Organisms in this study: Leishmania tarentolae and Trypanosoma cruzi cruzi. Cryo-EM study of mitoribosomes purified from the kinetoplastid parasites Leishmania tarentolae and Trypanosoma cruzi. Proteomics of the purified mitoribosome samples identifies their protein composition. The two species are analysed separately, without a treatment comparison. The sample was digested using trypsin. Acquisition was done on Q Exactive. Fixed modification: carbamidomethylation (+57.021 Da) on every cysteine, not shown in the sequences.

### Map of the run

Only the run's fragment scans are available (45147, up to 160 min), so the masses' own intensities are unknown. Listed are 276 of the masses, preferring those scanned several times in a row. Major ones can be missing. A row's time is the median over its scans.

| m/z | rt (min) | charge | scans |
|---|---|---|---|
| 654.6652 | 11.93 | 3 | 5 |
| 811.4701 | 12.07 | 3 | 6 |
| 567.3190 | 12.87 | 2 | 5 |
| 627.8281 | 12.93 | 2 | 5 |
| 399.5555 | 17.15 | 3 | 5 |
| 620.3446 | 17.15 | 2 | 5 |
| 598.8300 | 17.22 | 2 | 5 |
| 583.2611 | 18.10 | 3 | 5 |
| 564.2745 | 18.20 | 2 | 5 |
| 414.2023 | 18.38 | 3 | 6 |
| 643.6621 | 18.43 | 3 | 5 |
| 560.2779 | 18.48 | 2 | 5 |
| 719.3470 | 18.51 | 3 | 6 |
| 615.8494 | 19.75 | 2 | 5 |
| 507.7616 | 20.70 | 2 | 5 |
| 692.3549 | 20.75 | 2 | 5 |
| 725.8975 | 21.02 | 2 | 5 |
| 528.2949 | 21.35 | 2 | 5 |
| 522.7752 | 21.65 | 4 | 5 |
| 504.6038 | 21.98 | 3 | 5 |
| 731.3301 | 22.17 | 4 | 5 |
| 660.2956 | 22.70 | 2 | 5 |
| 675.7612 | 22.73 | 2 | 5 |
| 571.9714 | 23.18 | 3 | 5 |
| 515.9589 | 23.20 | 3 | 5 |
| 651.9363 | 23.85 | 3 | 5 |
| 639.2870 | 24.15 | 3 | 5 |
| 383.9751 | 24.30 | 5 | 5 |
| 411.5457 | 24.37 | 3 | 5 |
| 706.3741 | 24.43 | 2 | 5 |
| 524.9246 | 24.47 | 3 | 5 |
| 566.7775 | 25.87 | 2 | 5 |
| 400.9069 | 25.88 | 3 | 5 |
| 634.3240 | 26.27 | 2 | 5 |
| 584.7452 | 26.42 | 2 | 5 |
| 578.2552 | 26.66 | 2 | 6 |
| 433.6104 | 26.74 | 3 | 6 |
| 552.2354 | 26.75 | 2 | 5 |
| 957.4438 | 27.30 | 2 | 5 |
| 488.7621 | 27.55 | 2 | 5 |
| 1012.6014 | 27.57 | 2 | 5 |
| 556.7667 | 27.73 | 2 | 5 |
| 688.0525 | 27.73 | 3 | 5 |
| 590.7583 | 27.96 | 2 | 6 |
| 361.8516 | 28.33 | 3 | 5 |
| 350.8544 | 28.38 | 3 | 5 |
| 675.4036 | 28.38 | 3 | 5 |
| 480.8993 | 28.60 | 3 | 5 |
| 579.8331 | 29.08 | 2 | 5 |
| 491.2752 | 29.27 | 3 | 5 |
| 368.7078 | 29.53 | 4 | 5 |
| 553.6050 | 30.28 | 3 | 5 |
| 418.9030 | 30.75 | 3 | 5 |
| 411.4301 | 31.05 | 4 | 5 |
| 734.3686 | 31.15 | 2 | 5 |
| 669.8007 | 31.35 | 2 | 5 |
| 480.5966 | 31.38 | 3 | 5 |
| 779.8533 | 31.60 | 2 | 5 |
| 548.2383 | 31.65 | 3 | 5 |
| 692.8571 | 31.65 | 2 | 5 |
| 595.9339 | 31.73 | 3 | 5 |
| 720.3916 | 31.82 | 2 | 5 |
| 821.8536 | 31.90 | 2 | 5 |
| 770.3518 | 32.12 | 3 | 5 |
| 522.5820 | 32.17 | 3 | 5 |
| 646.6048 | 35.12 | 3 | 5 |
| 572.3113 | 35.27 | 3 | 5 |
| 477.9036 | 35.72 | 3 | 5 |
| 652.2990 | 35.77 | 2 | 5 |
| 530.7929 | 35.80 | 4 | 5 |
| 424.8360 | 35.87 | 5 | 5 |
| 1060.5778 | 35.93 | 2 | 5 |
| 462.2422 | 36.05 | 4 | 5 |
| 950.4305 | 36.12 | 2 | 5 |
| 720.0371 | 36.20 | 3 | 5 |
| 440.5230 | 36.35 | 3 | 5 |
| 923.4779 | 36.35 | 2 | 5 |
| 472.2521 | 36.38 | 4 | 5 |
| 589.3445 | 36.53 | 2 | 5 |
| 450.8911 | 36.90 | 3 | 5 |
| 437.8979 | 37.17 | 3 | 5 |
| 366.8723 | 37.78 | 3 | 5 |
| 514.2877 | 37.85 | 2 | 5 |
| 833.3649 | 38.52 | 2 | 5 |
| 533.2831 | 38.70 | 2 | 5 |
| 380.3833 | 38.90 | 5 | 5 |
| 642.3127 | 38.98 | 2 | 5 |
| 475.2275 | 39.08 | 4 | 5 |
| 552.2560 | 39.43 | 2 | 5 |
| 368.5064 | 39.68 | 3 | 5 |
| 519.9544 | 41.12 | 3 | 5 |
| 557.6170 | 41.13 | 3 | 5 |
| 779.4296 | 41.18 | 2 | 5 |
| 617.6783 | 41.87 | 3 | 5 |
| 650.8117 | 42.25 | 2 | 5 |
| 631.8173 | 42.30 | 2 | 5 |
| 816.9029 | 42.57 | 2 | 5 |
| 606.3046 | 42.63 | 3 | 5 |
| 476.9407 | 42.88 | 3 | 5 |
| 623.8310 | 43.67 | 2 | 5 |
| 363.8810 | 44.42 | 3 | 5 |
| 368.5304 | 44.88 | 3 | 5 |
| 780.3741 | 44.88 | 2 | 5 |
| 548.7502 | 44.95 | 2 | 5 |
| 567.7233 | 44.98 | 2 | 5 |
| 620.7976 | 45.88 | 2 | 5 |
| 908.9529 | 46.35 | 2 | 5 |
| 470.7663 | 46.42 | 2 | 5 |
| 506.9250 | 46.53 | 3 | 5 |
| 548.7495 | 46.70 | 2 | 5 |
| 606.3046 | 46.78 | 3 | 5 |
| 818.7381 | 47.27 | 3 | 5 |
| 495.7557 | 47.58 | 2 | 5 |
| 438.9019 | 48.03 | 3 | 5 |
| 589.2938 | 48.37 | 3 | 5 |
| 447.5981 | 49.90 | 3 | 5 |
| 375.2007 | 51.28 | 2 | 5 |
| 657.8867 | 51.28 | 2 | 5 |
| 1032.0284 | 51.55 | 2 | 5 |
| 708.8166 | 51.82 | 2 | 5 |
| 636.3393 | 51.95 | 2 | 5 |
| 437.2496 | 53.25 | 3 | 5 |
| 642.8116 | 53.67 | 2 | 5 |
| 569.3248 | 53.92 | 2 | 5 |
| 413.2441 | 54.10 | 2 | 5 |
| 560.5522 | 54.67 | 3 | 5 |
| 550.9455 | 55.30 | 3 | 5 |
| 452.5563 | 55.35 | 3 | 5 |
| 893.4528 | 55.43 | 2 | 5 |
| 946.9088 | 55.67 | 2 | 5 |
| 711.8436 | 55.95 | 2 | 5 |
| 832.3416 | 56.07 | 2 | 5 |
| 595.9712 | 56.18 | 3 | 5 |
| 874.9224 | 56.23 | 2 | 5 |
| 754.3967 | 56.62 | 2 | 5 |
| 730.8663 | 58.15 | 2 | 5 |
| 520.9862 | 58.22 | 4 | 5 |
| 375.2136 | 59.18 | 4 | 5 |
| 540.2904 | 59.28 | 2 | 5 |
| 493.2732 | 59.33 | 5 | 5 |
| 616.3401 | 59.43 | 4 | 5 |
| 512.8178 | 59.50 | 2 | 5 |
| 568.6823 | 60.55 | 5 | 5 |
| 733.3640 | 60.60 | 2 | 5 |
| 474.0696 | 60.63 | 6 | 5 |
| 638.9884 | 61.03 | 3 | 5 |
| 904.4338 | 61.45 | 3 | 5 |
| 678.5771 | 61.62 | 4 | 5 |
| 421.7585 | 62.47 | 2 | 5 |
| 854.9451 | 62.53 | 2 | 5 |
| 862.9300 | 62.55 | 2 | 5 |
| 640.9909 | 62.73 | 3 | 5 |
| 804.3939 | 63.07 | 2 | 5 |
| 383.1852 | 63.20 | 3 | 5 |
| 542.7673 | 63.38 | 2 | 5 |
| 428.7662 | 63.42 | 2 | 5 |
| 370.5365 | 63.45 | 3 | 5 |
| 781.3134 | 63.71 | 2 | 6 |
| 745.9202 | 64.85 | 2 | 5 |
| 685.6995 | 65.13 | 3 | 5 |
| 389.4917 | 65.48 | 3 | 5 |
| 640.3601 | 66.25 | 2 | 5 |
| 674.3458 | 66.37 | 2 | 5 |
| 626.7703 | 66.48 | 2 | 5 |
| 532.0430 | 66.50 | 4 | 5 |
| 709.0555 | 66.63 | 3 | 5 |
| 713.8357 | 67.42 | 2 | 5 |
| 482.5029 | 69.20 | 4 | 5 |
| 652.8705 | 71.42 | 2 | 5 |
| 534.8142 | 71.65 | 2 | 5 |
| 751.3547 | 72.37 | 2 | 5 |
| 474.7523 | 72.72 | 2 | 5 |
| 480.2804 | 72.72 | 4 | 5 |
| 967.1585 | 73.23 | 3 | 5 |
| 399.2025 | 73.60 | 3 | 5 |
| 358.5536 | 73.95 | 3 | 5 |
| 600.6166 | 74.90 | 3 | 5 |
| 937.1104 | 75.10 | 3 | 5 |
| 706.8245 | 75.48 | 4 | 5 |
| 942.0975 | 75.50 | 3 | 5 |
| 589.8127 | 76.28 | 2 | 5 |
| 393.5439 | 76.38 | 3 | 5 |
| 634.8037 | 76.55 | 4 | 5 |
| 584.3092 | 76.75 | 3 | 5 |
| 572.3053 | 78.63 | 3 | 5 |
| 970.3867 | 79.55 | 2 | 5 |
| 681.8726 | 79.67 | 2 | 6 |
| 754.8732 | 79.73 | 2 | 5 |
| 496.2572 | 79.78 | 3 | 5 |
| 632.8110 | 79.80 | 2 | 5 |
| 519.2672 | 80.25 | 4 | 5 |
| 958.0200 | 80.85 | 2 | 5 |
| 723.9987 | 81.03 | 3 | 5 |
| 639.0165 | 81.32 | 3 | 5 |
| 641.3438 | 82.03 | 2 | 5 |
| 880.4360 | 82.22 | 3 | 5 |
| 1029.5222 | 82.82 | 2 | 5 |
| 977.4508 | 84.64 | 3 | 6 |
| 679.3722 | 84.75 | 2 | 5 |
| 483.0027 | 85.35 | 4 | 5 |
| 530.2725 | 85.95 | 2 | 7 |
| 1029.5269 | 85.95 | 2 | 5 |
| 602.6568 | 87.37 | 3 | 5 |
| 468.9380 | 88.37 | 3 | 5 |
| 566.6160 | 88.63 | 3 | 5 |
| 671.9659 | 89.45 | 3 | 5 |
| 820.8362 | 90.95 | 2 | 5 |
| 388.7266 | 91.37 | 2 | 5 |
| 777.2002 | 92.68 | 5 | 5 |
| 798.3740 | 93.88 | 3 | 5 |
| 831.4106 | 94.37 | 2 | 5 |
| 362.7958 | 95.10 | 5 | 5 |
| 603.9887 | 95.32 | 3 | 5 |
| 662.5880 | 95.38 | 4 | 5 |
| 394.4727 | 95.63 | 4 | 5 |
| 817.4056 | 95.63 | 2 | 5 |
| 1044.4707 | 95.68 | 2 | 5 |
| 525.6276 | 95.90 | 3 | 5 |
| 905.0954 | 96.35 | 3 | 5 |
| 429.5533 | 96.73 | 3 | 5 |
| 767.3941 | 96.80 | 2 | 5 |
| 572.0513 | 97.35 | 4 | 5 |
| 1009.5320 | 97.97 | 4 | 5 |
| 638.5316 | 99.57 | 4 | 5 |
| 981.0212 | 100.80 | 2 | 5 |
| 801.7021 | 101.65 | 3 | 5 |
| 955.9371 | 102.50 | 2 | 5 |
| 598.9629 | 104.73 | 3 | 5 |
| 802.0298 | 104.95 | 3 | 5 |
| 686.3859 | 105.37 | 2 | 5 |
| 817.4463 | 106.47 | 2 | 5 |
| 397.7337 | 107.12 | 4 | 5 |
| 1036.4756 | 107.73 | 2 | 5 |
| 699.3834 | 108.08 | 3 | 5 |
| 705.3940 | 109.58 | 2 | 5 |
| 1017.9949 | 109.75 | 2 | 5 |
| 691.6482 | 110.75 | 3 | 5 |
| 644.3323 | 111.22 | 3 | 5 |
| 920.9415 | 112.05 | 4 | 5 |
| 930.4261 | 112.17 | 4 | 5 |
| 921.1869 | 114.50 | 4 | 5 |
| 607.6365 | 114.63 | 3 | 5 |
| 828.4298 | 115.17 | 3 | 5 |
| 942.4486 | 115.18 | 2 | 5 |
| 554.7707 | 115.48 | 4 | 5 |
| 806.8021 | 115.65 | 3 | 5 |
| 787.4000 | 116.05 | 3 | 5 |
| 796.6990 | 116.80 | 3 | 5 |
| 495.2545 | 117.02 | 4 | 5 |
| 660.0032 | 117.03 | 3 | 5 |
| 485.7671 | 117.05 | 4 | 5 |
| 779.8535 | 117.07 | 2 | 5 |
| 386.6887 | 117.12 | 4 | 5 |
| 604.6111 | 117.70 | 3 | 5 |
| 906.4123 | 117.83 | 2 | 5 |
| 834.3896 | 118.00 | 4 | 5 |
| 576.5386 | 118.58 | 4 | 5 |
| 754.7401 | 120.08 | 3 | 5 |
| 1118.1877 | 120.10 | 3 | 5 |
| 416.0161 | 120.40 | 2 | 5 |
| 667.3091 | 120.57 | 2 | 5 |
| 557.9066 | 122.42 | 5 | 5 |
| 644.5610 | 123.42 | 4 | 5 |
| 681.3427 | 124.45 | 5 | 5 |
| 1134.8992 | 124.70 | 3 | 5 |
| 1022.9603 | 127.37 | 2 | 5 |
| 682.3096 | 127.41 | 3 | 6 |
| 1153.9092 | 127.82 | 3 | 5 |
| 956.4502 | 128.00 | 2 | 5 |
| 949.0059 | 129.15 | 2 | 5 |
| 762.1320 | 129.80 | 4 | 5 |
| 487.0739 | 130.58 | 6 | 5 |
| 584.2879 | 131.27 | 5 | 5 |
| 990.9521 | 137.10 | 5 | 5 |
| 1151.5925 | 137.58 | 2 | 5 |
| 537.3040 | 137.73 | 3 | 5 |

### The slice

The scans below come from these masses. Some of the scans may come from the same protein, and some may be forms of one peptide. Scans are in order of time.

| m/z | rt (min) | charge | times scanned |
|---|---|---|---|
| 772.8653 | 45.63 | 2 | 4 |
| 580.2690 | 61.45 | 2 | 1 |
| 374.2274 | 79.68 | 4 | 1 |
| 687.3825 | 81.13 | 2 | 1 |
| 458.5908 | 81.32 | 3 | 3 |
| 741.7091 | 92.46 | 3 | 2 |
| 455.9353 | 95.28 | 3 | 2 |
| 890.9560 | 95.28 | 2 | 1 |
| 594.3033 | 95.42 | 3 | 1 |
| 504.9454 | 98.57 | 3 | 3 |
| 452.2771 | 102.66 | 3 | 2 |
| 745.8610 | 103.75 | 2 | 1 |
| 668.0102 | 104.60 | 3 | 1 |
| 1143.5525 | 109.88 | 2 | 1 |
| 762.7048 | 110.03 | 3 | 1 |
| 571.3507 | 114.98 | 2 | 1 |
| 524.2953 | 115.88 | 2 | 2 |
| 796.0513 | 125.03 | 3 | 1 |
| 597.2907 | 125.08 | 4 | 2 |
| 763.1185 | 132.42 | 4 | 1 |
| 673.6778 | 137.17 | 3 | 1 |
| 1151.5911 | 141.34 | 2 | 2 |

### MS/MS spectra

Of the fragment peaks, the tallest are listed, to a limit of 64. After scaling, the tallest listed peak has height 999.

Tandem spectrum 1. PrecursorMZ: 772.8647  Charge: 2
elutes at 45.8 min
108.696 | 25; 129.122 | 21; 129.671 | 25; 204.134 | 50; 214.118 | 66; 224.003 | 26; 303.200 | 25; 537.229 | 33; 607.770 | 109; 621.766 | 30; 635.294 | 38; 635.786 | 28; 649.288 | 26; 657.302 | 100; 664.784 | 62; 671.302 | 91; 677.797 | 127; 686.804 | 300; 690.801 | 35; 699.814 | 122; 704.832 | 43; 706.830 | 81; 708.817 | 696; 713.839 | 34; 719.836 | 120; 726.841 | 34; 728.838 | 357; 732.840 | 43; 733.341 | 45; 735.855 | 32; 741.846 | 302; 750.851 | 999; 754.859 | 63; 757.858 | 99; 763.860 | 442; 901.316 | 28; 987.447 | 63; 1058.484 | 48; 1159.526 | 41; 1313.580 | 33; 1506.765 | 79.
Candidate sequences: unassigned

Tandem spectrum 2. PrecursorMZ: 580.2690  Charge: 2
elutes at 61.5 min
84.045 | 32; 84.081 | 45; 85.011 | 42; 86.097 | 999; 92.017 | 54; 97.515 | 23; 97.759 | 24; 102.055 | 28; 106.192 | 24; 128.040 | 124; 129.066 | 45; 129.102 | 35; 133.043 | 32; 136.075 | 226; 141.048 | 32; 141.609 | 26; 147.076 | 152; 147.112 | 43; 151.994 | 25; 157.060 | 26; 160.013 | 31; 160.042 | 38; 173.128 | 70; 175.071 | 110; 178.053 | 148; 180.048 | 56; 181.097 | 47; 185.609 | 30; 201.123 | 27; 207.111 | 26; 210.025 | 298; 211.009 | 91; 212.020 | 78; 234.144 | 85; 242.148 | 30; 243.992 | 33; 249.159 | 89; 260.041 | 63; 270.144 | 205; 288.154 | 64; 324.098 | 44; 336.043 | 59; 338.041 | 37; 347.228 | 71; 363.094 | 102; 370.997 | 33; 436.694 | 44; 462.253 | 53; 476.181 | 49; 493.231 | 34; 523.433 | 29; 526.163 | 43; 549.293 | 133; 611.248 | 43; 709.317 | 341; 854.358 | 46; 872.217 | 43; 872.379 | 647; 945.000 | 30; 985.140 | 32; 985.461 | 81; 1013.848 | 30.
Candidate sequences:
* SSIYCSDLSK, probability 99%
From: Transketolase-like pyrimidine-binding domain-containing protein (ECC02_003655, A0A7J6YAD1, Trypanosoma cruzi)
What each peak is: 86.097: imm(L/I); 872.379: y7; 709.317: y6; 136.075: imm(Y); 270.144: b3-18; 147.076: a2; 175.071: b2; 363.094: CSD internal; 234.144: y2; 985.461: y8; 347.228: y3; 173.128: SI-28 internal; 288.154: b3; 462.253: y4; 476.181: CSDL internal; 84.081: imm(K-17); 436.694: y7^2; 324.098: YC internal; 611.248: b5; 147.112: y1; 129.102: y1-18; 493.231: y8^2; 133.043: imm(C(cam)); 201.123: SI internal; 157.060: b2-18

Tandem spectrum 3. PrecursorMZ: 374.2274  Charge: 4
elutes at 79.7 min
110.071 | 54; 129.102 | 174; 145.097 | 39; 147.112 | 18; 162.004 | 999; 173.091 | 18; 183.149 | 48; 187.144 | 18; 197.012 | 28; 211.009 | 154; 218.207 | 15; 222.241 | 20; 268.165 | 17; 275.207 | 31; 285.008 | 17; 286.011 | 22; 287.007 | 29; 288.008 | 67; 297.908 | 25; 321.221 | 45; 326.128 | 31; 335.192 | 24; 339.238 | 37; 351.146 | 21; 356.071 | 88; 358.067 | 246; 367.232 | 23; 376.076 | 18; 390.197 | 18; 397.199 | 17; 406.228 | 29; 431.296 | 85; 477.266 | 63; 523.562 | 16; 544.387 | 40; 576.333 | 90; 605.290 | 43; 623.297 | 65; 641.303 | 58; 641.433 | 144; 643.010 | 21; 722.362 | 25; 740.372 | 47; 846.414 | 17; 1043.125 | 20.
Candidate sequences:
* VGMHITTIPIGVKK, probability 90%
From: Transketolase-like pyrimidine-binding domain-containing protein (ECC02_003655, A0A7J6YAD1, Trypanosoma cruzi)
What each peak is: 129.102: a2; 641.433: y6; 431.296: y4; 110.071: imm(H); 740.372: b7; 321.221: y6^2; 326.128: GMH internal; 275.207: y2; 722.362: b7-18; 367.232: PIGV internal; 147.112: y1; 268.165: PIG internal

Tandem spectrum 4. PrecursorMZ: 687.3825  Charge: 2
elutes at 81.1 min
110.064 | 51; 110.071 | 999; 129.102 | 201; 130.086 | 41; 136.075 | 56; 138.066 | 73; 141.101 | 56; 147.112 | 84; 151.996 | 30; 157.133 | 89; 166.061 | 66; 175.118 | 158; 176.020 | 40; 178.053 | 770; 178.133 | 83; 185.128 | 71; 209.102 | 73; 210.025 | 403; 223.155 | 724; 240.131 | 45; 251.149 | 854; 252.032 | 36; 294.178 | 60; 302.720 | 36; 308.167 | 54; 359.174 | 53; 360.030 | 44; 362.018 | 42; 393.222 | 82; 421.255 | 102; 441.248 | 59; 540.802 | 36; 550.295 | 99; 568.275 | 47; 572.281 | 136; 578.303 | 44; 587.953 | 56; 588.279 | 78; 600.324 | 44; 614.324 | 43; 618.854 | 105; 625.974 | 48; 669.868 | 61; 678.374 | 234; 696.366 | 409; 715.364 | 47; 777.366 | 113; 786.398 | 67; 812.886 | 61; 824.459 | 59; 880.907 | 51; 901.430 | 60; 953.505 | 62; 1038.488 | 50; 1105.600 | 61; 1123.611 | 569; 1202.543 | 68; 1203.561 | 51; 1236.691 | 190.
Candidate sequences:
* HLGIEKPGTFFK, probability 99%
From: Transketolase-like pyrimidine-binding domain-containing protein (ECC02_003655, A0A7J6YAD1, Trypanosoma cruzi)
What each peak is: 110.071: imm(H); 251.149: b2; 223.155: a2; 1123.611: y10; 696.366: y6; 678.374: precursor-18^2; 129.102: y1-18; 1236.691: y11; 618.854: y11^2; 421.255: b4; 550.295: b5; 147.112: y1; 953.505: y8; 1105.600: y10-18; 294.178: y2; 824.459: y7; 441.248: y3; 308.167: b3; 614.324: b11^2; 130.086: y1-17
Likely also present: ALLHATHLYHDAHANFAR/3 at m/z 686.69, with 175.118: y1; 185.128: b2; 393.222: y3; 578.303: y5; 715.364: y6; 786.398: y7; 1038.488: y9

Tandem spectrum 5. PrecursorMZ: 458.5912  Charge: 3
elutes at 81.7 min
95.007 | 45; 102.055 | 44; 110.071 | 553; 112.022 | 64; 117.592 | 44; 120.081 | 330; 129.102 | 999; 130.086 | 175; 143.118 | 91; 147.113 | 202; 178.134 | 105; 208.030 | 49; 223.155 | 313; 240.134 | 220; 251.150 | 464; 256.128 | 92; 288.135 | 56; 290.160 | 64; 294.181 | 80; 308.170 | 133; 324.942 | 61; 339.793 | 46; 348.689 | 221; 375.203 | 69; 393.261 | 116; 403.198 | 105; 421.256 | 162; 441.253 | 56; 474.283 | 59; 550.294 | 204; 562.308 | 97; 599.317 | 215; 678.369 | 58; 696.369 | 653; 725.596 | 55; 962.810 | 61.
The same neutral mass as scan 4, in a different charge state. Shared peaks include that scan's b2, b3, b4, b5, y1, y2, y3 and y6.
Candidate sequences:
* HLGIEKPGTFFK, probability 99%
From: Transketolase-like pyrimidine-binding domain-containing protein (ECC02_003655, A0A7J6YAD1, Trypanosoma cruzi)
What each peak is: 129.102: y1-18; 696.369: y6; 110.071: imm(H); 251.150: b2; 120.081: imm(F); 223.155: a2; 348.689: y6^2; 599.317: y5; 550.294: b5; 147.113: y1; 130.086: y1-17; 421.256: b4; 308.170: b3; 393.261: a4; 403.198: PGTF internal; 562.308: y10^2; 256.128: PGT internal; 294.181: y2; 290.160: b3-18; 678.369: y6-18; 441.253: y3; 102.055: imm(E)

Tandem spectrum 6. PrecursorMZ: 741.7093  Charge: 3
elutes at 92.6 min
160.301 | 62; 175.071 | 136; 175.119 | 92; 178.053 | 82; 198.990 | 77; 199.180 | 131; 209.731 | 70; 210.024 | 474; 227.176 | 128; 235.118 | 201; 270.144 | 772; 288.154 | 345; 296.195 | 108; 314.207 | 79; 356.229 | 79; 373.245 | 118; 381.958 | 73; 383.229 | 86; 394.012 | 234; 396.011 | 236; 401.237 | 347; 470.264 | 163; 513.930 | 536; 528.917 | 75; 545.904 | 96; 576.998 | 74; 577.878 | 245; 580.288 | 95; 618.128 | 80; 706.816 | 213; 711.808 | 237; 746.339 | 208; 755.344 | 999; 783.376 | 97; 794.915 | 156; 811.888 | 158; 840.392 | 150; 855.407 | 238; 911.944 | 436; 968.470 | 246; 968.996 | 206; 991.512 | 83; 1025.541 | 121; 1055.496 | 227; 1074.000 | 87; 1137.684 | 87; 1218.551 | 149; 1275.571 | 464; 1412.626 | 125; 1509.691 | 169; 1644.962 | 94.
Candidate sequences:
* SSLILSLPHGYSGAGPEHSSAR, probability 99%
From: Transketolase-like pyrimidine-binding domain-containing protein (ECC02_003655, A0A7J6YAD1, Trypanosoma cruzi)
What each peak is: 755.344: y15^2; 270.144: b3-18; 1275.571: y13; 911.944: y18^2; 401.237: b4; 288.154: b3; 968.470: y10; 855.407: y17^2; 1055.496: y11; 706.816: y14^2; 746.339: y15-18^2; 235.118: PH internal; 1509.691: y15; 811.888: y16^2; 840.392: y8; 1218.551: y12; 175.071: b2; 199.180: LI-28 internal; 227.176: LI internal; 1412.626: y14; 373.245: a4; 296.195: SLI-18 internal; 783.376: y7; 175.119: y1; 383.229: b4-18; 314.207: SLI internal

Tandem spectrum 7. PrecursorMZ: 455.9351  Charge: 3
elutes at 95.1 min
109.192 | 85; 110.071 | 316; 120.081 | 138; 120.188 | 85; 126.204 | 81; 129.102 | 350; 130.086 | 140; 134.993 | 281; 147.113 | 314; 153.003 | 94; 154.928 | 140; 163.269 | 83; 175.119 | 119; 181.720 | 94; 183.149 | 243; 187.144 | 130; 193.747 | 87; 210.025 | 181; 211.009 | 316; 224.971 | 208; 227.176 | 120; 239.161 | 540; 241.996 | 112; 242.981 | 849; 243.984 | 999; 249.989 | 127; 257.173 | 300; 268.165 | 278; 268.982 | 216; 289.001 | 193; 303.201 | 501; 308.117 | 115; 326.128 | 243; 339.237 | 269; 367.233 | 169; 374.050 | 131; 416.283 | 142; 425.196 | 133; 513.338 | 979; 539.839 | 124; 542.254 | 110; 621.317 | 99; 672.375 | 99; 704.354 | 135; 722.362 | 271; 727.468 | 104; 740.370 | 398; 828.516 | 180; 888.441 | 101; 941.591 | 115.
Against scan 3, this peptide measures about 128.10 Da lighter. The peaks in common include scan 3's b7 and y1. Moved by the same mass, divided by the ion's charge: scan 3's y4 to 303.201 (y3 here), y6 to 513.338 (y5 here), y6^2 to 257.173 (y5^2 here).
Candidate sequences:
* VGMHITTIPIGVK, probability 99%
From: Transketolase-like pyrimidine-binding domain-containing protein (ECC02_003655, A0A7J6YAD1, Trypanosoma cruzi)
What each peak is: 513.338: y5; 303.201: y3; 740.370: b7; 129.102: a2; 110.071: imm(H); 147.113: y1; 257.173: y5^2; 268.165: PIG internal; 722.362: b7-18; 326.128: GMH internal; 828.516: y8; 367.233: PIGV internal; 416.283: y4; 130.086: y1-17; 425.196: b4; 539.839: y10^2; 941.591: y9; 727.468: y7; 621.317: b6-18

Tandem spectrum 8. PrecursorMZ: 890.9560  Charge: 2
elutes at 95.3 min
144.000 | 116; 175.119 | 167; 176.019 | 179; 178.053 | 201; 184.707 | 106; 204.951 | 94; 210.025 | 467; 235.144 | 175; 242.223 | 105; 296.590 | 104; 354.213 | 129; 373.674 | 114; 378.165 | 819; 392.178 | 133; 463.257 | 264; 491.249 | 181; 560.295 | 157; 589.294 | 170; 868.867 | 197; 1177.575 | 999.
Candidate sequences:
* VYDIIPNKYDTFHR, probability 90%
From: NIPSNAP domain-containing protein (C3747_85g204, A0A2V2WKI6, Trypanosoma cruzi)
What each peak is: 1177.575: y9; 378.165: b3; 463.257: b8-18^2; 491.249: b4; 235.144: a2; 589.294: y9^2; 175.119: y1; 560.295: y4; 392.178: YDI internal

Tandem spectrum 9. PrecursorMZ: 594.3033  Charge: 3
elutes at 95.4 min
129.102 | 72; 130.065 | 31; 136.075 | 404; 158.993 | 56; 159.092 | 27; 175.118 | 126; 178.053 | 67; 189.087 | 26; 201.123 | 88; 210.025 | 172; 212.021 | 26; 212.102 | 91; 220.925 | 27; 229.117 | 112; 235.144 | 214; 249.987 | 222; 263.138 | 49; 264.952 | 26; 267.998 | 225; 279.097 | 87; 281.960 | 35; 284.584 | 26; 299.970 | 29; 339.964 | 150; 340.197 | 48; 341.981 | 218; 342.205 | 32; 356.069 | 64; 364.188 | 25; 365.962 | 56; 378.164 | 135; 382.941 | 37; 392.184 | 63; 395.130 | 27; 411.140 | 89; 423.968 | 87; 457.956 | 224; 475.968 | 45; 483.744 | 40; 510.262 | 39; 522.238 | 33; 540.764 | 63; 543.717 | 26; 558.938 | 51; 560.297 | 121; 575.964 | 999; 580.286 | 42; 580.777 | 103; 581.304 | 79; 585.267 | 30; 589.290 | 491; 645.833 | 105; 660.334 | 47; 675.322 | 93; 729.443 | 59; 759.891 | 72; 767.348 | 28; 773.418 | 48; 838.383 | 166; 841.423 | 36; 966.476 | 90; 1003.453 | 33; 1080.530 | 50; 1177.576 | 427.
The same neutral mass as scan 8, in a different charge state and at about the same time. Shared peaks include that scan's b3, y1, y4, y9 and y9^2.
Candidate sequences:
* VYDIIPNKYDTFHR, probability 99%
From: NIPSNAP domain-containing protein (C3747_85g204, A0A2V2WKI6, Trypanosoma cruzi)
What each peak is: 589.290: y9^2; 1177.576: y9; 136.075: imm(Y); 235.144: a2; 838.383: y6; 378.164: b3; 175.118: y1; 560.297: y4; 229.117: DI internal; 645.833: y10^2; 580.777: y9-17^2; 675.322: y5; 212.102: PN internal; 966.476: y7; 201.123: DI-28 internal; 279.097: YD internal; 759.891: y12^2; 392.184: YDI internal; 540.764: y8^2; 1080.530: y8; 263.138: b2; 340.197: PNK internal; 580.286: y9-18^2; 483.744: y7^2; 841.423: y13^2; 342.205: DII internal

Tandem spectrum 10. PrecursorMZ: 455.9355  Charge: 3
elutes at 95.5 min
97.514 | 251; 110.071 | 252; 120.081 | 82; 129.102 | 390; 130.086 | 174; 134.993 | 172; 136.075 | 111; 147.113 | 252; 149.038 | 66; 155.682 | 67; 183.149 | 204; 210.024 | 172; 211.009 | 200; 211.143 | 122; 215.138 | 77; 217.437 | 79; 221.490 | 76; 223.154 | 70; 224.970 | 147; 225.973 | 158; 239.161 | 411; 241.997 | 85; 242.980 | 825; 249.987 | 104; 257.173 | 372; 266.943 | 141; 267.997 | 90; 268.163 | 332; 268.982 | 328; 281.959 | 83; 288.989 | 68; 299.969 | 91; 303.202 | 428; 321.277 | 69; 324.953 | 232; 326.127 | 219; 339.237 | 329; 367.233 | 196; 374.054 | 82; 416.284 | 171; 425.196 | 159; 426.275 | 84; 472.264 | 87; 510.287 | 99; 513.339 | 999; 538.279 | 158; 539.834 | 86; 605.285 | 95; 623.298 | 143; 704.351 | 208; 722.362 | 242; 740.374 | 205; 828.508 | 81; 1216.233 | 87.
The same precursor as scan 7 and at about the same time. The peaks in common include that scan's b4, b7, y1, y3, y4, y5, y5^2 and y10^2.
Candidate sequences:
* VGMHITTIPIGVK, probability 99%
From: Transketolase-like pyrimidine-binding domain-containing protein (ECC02_003655, A0A7J6YAD1, Trypanosoma cruzi)
What each peak is: 513.339: y5; 303.202: y3; 129.102: a2; 257.173: y5^2; 268.163: PIG internal; 110.071: imm(H); 147.113: y1; 722.362: b7-18; 326.127: GMH internal; 740.374: b7; 367.233: PIGV internal; 130.086: y1-17; 416.284: y4; 425.196: b4; 538.279: b5; 510.287: a5; 539.834: y10^2

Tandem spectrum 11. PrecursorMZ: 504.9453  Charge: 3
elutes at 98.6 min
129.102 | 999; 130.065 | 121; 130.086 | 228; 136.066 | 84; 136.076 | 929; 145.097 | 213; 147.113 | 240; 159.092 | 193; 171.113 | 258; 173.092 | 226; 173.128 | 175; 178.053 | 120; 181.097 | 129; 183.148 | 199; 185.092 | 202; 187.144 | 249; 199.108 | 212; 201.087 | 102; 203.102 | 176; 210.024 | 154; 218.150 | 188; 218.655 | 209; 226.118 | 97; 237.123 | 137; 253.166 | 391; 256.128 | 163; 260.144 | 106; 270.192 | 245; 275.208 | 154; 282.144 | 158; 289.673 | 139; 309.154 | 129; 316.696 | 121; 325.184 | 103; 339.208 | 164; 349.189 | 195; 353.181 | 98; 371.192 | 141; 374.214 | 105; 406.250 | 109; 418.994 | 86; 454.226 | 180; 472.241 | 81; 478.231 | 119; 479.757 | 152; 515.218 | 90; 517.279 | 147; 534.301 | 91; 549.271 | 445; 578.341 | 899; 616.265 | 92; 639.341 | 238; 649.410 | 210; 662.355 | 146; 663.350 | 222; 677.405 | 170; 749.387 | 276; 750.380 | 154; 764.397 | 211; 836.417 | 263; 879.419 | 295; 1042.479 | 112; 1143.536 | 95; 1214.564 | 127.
Candidate sequences:
* LRPPNVSSLAEMAK, probability 99%
From: Transketolase-like pyrimidine-binding domain-containing protein (ECC02_003655, A0A7J6YAD1, Trypanosoma cruzi)
What each peak is: 129.102: y1-18; 578.341: b5; 549.271: y5; 253.166: b2-17; 749.387: y7; 836.417: y8; 270.192: b2; 147.113: y1; 639.341: b12-18^2; 130.086: y1-17; 649.410: a6; 349.189: y3; 218.150: y2; 677.405: b6; 339.208: b6^2; 662.355: y6; 289.673: b5^2; 309.154: PPN internal; 478.231: y4; 374.214: b7-17^2

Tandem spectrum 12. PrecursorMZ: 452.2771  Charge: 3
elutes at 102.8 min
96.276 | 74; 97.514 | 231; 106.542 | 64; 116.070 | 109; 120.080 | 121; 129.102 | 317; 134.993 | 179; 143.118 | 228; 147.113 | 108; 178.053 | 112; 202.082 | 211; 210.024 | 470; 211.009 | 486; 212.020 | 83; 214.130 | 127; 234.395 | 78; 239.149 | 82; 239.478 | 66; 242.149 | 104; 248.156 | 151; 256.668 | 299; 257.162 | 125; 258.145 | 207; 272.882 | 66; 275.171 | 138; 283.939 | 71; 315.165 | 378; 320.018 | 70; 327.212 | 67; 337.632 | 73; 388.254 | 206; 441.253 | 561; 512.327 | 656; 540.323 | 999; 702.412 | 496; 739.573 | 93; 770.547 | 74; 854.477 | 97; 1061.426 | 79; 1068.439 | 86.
Candidate sequences:
* GRLNVLSNILQK, probability 99%
From: Transketolase-like pyrimidine-binding domain-containing protein (ECC02_003655, A0A7J6YAD1, Trypanosoma cruzi)
What each peak is: 540.323: b5; 512.327: a5; 441.253: b4; 702.412: y6; 315.165: LSN internal; 129.102: y1-18; 258.145: y2-17; 388.254: y3; 275.171: y2; 214.130: b2; 257.162: y2-18; 147.113: y1; 854.477: b8; 327.212: b3

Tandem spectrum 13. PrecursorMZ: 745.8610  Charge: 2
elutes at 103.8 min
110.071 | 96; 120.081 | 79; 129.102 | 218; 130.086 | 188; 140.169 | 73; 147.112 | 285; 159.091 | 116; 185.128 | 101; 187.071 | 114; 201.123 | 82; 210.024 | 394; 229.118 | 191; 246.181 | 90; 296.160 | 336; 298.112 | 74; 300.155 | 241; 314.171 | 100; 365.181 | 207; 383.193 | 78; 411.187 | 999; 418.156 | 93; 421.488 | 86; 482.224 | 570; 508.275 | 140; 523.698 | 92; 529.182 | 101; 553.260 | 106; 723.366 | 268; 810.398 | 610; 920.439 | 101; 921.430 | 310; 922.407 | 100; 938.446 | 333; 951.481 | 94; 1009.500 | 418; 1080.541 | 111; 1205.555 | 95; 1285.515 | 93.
Candidate sequences:
* (-17.03)-QALDAAQSSQDFVK, probability 99%
From: Transketolase-like pyrimidine-binding domain-containing protein (ECC02_003655, A0A7J6YAD1, Trypanosoma cruzi)
What each peak is: 411.187: b4; 810.398: y7; 482.224: b5; 1009.500: y9; 296.160: b3; 921.430: y8-17; 147.112: y1; 723.366: y6; 300.155: ALD internal; 129.102: y1-18; 229.118: LD internal; 130.086: y1-17; 508.275: y4; 187.071: DA internal; 553.260: b6; 920.439: y8-18; 185.128: AL internal; 418.156: SSQD internal; 246.181: y2; 201.123: LD-28 internal; 120.081: imm(F); 383.193: a4

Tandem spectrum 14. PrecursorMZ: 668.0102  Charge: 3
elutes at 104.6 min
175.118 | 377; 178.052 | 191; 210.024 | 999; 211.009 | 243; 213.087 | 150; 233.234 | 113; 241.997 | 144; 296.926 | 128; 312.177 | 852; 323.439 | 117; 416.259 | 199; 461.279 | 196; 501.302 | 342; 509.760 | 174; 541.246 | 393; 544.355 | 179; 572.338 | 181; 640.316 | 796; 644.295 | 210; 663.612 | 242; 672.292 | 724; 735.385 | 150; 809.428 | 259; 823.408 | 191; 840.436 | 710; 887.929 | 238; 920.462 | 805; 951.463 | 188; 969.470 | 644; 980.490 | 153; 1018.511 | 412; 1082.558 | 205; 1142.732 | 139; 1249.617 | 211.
Candidate sequences:
* KVLFCSGQIESIVNDHR, probability 99%
From: Transketolase-like pyrimidine-binding domain-containing protein (ECC02_003655, A0A7J6YAD1, Trypanosoma cruzi)
What each peak is: 312.177: y2; 920.462: b8; 640.316: y5; 840.436: y7; 969.470: y8; 541.246: y4; 175.118: y1; 887.929: y15^2; 1249.617: b11; 1082.558: y9; 823.408: y7-17; 951.463: y8-18; 735.385: b6
Likely also present: HVCAGFPITPDAYAPVGTK/3 at m/z 667.67, with 501.302: y5; 572.338: y6; 672.292: b6; 1018.511: y10

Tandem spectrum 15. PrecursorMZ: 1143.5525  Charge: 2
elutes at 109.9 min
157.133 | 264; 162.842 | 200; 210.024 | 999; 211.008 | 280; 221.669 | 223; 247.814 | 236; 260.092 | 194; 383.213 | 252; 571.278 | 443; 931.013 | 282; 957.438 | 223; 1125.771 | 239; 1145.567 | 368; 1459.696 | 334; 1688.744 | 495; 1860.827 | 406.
Candidate sequences:
* AIIQTANDNEATSCILGMAHR, probability 90%
From: Transketolase-like pyrimidine-binding domain-containing protein (ECC02_003655, A0A7J6YAD1, Trypanosoma cruzi)
What each peak is: 1688.744: y15; 571.278: y5; 1860.827: y17; 1145.567: y10; 1459.696: y13; 157.133: a2; 383.213: y3

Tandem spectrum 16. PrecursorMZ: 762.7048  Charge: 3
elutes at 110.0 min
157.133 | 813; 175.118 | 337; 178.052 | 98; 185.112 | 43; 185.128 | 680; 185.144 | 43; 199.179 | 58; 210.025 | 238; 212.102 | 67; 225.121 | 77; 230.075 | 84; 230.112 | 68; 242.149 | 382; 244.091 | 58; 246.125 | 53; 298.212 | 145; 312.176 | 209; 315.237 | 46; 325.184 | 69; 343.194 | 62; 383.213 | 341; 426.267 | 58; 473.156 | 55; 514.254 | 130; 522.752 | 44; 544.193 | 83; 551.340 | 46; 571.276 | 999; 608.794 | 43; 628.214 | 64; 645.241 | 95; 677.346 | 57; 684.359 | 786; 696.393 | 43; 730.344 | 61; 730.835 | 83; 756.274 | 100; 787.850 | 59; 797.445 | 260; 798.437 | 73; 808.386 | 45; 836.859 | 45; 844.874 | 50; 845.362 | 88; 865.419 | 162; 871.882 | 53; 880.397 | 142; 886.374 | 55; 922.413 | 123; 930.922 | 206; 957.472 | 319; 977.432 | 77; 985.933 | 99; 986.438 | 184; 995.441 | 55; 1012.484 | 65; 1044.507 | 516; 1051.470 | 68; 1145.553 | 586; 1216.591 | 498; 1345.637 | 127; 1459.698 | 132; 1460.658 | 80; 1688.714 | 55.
Same neutral mass as scan 15, at another charge and at about the same time. The peaks in common include that scan's y3, y5 and y10.
Candidate sequences:
* AIIQTANDNEATSCILGMAHR, probability 99%
From: Transketolase-like pyrimidine-binding domain-containing protein (ECC02_003655, A0A7J6YAD1, Trypanosoma cruzi)
What each peak is: 571.276: y5; 157.133: a2; 684.359: y6; 185.128: b2; 1145.553: y10; 1044.507: y9; 1216.591: y11; 242.149: IQ internal; 383.213: y3; 175.118: y1; 957.472: y8; 797.445: y7; 312.176: y2; 930.922: y17^2; 986.438: y18-17^2; 298.212: b3; 880.397: y16^2; 514.254: y4; 1345.637: y12; 922.413: y17-17^2; 985.933: y18-18^2; 230.075: ND internal; 325.184: IQT-18 internal; 230.112: QT internal; 212.102: QT-18 internal; 343.194: IQT internal; 730.344: y13^2; 787.850: y14^2; 244.091: NE internal; 426.267: b4; 871.882: y16-17^2; 844.874: y15^2; 522.752: y9^2; 608.794: y11^2

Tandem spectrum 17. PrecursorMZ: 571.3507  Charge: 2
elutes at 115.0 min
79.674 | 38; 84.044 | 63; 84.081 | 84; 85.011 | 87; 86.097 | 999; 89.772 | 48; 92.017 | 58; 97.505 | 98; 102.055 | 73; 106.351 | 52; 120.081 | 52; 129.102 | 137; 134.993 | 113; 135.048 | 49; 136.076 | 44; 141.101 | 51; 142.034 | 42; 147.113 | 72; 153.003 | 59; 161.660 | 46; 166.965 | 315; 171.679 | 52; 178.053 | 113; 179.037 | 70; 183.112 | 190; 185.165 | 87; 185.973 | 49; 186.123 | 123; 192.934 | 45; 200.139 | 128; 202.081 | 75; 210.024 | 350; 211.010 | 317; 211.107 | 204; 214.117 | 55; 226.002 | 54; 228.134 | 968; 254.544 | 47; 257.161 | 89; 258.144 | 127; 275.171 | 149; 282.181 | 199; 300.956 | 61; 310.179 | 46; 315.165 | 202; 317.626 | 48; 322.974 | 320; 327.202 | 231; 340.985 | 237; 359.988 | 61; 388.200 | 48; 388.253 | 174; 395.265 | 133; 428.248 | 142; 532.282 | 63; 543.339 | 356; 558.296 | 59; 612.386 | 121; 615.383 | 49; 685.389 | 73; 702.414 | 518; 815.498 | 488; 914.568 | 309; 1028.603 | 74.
Against scan 12, this peptide measures about 213.12 Da lighter. The peaks in common include that scan's y1, y2, y3 and y6. Shifted by that mass: that scan's b4 to 228.134 (b2 here), b5 to 327.202 (b3 here).
Candidate sequences:
* LNVLSNILQK, probability 99%
From: Transketolase-like pyrimidine-binding domain-containing protein (ECC02_003655, A0A7J6YAD1, Trypanosoma cruzi)
What each peak is: 86.097: imm(L/I); 228.134: b2; 702.414: y6; 815.498: y7; 914.568: y8; 327.202: b3; 211.107: b2-17; 315.165: LSN internal; 388.253: y3; 275.171: y2; 428.248: LSNI internal; 129.102: y1-18; 200.139: a2; 258.144: y2-17; 186.123: NV-28 internal; 257.161: y2-18; 84.081: imm(K-17); 202.081: SN internal; 1028.603: y9; 685.389: y6-17; 147.113: y1; 84.044: imm(Q-17); 214.117: NV internal; 615.383: y5; 310.179: b3-17

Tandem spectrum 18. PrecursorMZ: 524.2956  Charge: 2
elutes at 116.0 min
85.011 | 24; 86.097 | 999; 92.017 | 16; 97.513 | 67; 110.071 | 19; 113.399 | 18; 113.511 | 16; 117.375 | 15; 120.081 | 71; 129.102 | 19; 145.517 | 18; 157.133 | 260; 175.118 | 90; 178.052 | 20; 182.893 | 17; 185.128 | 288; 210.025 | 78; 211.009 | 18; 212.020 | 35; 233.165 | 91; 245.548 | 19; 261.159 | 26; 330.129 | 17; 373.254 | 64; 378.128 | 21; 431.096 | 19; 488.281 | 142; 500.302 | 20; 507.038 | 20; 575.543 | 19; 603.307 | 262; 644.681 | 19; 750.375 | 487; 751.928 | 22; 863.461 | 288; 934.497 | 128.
Candidate sequences:
* LAIFDDVVR, probability 99%
From: Transketolase-like pyrimidine-binding domain-containing protein (ECC02_003655, A0A7J6YAD1, Trypanosoma cruzi)
What each peak is: 86.097: imm(L/I); 750.375: y6; 863.461: y7; 185.128: b2; 603.307: y5; 157.133: a2; 488.281: y4; 934.497: y8; 233.165: IF-28 internal; 175.118: y1; 120.081: imm(F); 373.254: y3; 261.159: IF internal; 378.128: FDD internal; 330.129: DDV internal

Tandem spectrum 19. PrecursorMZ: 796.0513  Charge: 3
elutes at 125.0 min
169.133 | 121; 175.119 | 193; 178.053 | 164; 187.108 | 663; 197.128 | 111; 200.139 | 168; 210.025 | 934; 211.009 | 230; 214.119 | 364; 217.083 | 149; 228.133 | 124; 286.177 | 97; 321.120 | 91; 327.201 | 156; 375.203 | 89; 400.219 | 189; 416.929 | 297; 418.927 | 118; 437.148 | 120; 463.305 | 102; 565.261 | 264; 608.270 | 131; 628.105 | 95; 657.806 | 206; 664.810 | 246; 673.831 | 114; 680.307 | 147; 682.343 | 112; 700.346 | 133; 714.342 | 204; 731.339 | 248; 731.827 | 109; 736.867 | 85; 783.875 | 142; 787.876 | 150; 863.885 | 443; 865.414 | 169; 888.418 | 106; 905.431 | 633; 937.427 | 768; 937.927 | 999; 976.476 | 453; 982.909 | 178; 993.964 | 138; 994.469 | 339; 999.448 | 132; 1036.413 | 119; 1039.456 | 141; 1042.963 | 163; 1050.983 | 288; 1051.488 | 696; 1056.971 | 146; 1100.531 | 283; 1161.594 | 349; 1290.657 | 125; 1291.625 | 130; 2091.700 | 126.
Candidate sequences:
* SVVNIFCEFEGKAPKDQMMR, probability 99%
From: Transketolase-like pyrimidine-binding domain-containing protein (ECC02_003655, A0A7J6YAD1, Trypanosoma cruzi)
What each peak is: 937.927: y15^2 M+1; 937.427: y15^2; 1051.488: y17^2 M+1; 187.108: b2; 905.431: y7; 976.476: y8; 863.885: y14^2; 1161.594: y10; 1050.983: y17^2; 1100.531: y18^2; 565.261: y4; 175.119: y1; 400.219: b4; 327.201: VNI internal; 783.875: y13^2; 993.964: y16^2; 437.148: FCE internal; 888.418: y7-17; 286.177: b3; 375.203: NIF internal

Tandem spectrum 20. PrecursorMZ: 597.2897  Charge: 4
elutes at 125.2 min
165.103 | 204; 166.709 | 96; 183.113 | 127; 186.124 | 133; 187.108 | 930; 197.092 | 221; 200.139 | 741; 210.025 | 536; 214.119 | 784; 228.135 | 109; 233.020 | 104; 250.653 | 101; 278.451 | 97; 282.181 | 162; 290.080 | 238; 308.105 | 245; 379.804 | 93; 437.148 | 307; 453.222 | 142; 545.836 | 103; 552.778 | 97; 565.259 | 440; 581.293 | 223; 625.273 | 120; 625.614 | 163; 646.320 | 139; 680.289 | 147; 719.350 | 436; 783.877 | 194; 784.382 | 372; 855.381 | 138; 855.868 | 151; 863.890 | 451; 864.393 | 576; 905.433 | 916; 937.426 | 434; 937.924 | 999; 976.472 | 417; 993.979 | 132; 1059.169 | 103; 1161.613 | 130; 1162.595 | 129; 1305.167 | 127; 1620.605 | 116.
Same neutral mass as scan 19, in a different charge state and at about the same time. Shared peaks include scan 19's b2, y4, y7, y8, y13^2, y14^2, y15^2 and y16^2.
Candidate sequences:
* SVVNIFCEFEGKAPKDQMMR, probability 99%
From: Transketolase-like pyrimidine-binding domain-containing protein (ECC02_003655, A0A7J6YAD1, Trypanosoma cruzi)
What each peak is: 187.108: b2; 905.433: y7; 214.119: VN internal; 200.139: KA internal; 864.393: y14^2 M+1; 863.890: y14^2; 565.259: y4; 719.350: y12^2; 937.426: y15^2; 976.472: y8; 437.148: FCE internal; 308.105: FC internal; 290.080: CE internal; 581.293: y10^2; 783.877: y13^2; 680.289: y5; 453.222: y7^2; 855.381: y14-17^2; 186.124: GK internal; 993.979: y16^2; 625.273: y15^3; 228.135: NI internal; 552.778: y9^2

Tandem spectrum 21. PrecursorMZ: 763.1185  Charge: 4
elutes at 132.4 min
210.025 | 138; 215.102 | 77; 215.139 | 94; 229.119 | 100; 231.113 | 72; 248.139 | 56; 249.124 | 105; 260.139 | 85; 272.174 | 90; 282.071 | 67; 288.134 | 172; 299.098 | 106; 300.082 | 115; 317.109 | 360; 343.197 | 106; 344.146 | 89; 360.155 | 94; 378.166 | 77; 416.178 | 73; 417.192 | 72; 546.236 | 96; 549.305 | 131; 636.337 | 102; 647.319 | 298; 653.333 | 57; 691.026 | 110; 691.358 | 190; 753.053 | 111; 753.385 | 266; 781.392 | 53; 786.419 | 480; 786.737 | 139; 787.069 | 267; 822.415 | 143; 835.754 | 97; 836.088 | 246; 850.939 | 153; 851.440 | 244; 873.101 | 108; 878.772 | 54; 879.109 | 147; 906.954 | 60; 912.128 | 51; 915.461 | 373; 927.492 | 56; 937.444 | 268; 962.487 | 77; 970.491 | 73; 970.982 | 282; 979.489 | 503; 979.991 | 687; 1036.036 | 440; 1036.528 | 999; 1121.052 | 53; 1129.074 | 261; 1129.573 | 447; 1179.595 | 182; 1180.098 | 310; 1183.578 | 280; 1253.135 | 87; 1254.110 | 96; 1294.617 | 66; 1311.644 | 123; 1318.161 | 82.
Candidate sequences:
* NSDVEFTWLQEEPKNMGPWAYVRPR, probability 90%
From: Transketolase-like pyrimidine-binding domain-containing protein (ECC02_003655, A0A7J6YAD1, Trypanosoma cruzi)
What each peak is: 979.991: y16^2 M+1; 979.489: y16^2; 786.419: y13^2; 1129.573: y18^2 M+1; 1036.036: y17^2; 915.461: y15^2; 317.109: b3; 1180.098: y19^2 M+1; 970.982: y16-17^2; 787.069: y19^3 M+1; 753.385: y18^3 M+1; 1129.074: y18^2; 836.088: y20^3 M+1; 851.440: y14^2 M+1; 691.358: y17^3 M+1; 1179.595: y19^2; 850.939: y14^2; 879.109: y21^3 M+1; 786.737: y19^3; 300.082: b3-17; 753.053: y18^3; 691.026: y17^3; 299.098: b3-18; 835.754: y20^3; 360.155: EFT-18 internal; 272.174: y2; 344.146: DVE internal; 1253.135: y20^2; 378.166: EFT internal; 970.491: y16-18^2; 416.178: b4; 906.954: y15-17^2; 653.333: y16^3; 878.772: y21^3

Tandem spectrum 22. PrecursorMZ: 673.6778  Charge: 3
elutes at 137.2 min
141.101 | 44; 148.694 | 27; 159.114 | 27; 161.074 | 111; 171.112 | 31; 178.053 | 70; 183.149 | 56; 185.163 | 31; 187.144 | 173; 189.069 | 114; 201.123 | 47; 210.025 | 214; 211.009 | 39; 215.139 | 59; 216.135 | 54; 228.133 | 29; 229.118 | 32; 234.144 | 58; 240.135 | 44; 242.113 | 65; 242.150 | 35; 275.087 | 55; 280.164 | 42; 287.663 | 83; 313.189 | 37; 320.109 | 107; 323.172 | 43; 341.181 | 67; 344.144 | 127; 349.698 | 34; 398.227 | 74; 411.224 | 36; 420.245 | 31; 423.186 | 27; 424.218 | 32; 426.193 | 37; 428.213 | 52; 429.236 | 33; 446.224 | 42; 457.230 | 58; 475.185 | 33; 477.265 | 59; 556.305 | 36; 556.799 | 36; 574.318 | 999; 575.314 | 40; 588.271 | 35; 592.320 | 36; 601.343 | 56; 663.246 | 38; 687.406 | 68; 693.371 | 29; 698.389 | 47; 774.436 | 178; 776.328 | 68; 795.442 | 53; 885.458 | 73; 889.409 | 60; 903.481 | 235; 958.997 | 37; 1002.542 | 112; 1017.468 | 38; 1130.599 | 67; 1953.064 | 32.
Candidate sequences:
* GMMLDDLLQVESIPGSVSK, probability 99%
From: NIPSNAP domain-containing protein (C3747_85g204, A0A2V2WKI6, Trypanosoma cruzi)
What each peak is: 574.318: y6; 903.481: y9; 774.436: y8; 344.144: LDD internal; 189.069: b2; 1002.542: y10; 161.074: a2; 320.109: b3; 287.663: y6^2; 885.458: y9-18; 687.406: y7; 776.328: b7; 341.181: PGSV internal; 1130.599: y11; 242.113: PGS internal; 889.409: b8; 477.265: y5; 457.230: LDDL internal; 234.144: y2; 216.135: y2-18; 428.213: PGSVS internal; 201.123: SI internal; 663.246: b6; 1017.468: b9; 556.305: y6-18; 556.799: y11-18^2; 242.150: LQ internal; 429.236: VESI internal; 475.185: MLDD internal; 229.118: LD internal; 420.245: y4; 228.133: QV internal

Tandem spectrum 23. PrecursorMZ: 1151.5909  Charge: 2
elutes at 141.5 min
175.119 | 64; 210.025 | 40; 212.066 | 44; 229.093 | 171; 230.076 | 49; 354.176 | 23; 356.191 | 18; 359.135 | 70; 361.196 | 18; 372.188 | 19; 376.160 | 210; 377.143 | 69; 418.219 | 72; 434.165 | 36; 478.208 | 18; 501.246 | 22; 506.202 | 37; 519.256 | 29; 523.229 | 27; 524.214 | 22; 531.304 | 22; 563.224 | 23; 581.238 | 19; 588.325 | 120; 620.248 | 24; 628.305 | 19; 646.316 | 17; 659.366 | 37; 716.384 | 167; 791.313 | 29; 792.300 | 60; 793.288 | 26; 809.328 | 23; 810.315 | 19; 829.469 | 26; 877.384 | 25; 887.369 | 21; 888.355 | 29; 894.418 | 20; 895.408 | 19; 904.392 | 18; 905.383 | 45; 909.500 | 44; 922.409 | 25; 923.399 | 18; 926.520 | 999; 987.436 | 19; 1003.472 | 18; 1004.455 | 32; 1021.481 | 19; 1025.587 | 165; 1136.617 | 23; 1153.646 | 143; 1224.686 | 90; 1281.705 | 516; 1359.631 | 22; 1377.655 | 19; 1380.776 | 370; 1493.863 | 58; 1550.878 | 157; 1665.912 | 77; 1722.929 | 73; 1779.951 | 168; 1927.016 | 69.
Candidate sequences: no reliable match

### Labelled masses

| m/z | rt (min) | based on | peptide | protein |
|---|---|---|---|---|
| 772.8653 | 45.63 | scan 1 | unlabelled | - |
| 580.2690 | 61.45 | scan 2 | SSIYCSDLSK | Transketolase-like pyrimidine-binding domain-containing protein (A0A7J6YAD1) |
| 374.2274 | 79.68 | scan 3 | VGMHITTIPIGVKK | Transketolase-like pyrimidine-binding domain-containing protein (A0A7J6YAD1) |
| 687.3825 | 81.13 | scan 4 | HLGIEKPGTFFK | Transketolase-like pyrimidine-binding domain-containing protein (A0A7J6YAD1) |
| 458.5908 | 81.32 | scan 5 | HLGIEKPGTFFK | Transketolase-like pyrimidine-binding domain-containing protein (A0A7J6YAD1) |
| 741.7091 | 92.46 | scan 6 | SSLILSLPHGYSGAGPEHSSAR | Transketolase-like pyrimidine-binding domain-containing protein (A0A7J6YAD1) |
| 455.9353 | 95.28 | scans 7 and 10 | VGMHITTIPIGVK | Transketolase-like pyrimidine-binding domain-containing protein (A0A7J6YAD1) |
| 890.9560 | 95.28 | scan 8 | VYDIIPNKYDTFHR | NIPSNAP domain-containing protein (A0A2V2WKI6) |
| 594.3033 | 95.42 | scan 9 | VYDIIPNKYDTFHR | NIPSNAP domain-containing protein (A0A2V2WKI6) |
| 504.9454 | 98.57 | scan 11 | LRPPNVSSLAEMAK | Transketolase-like pyrimidine-binding domain-containing protein (A0A7J6YAD1) |
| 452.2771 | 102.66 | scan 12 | GRLNVLSNILQK | Transketolase-like pyrimidine-binding domain-containing protein (A0A7J6YAD1) |
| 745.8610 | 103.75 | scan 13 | (-17.03)-QALDAAQSSQDFVK | Transketolase-like pyrimidine-binding domain-containing protein (A0A7J6YAD1) |
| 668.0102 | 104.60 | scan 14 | KVLFCSGQIESIVNDHR | Transketolase-like pyrimidine-binding domain-containing protein (A0A7J6YAD1) |
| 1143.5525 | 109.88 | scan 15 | AIIQTANDNEATSCILGMAHR | Transketolase-like pyrimidine-binding domain-containing protein (A0A7J6YAD1) |
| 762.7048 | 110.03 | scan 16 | AIIQTANDNEATSCILGMAHR | Transketolase-like pyrimidine-binding domain-containing protein (A0A7J6YAD1) |
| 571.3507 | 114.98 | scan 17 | LNVLSNILQK | Transketolase-like pyrimidine-binding domain-containing protein (A0A7J6YAD1) |
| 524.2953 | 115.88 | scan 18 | LAIFDDVVR | Transketolase-like pyrimidine-binding domain-containing protein (A0A7J6YAD1) |
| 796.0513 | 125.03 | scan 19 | SVVNIFCEFEGKAPKDQMMR | Transketolase-like pyrimidine-binding domain-containing protein (A0A7J6YAD1) |
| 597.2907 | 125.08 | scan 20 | SVVNIFCEFEGKAPKDQMMR | Transketolase-like pyrimidine-binding domain-containing protein (A0A7J6YAD1) |
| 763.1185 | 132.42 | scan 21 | NSDVEFTWLQEEPKNMGPWAYVRPR | Transketolase-like pyrimidine-binding domain-containing protein (A0A7J6YAD1) |
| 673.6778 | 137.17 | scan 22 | GMMLDDLLQVESIPGSVSK | NIPSNAP domain-containing protein (A0A2V2WKI6) |
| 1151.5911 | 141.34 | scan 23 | unlabelled | - |

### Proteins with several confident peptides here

- Scans 2, 3, 4, 5, 6, 7, 10, 11, 12, 13, 14, 15, 16, 17, 18, 19, 20 and 21: 14 peptides of Transketolase-like pyrimidine-binding domain-containing protein (ECC02_003655, A0A7J6YAD1, Trypanosoma cruzi). These scans cover residues 225-233, 265-317, 430-439, 541-554, 595-608, 751-772, 844-857, 877-893, 934-958 and 965-976 of its 1007 residues.
- Scans 8, 9 and 22: 2 peptides of NIPSNAP domain-containing protein (C3747_85g204, A0A2V2WKI6, Trypanosoma cruzi). These scans cover residues 21-34 and 164-182 of its 198 residues.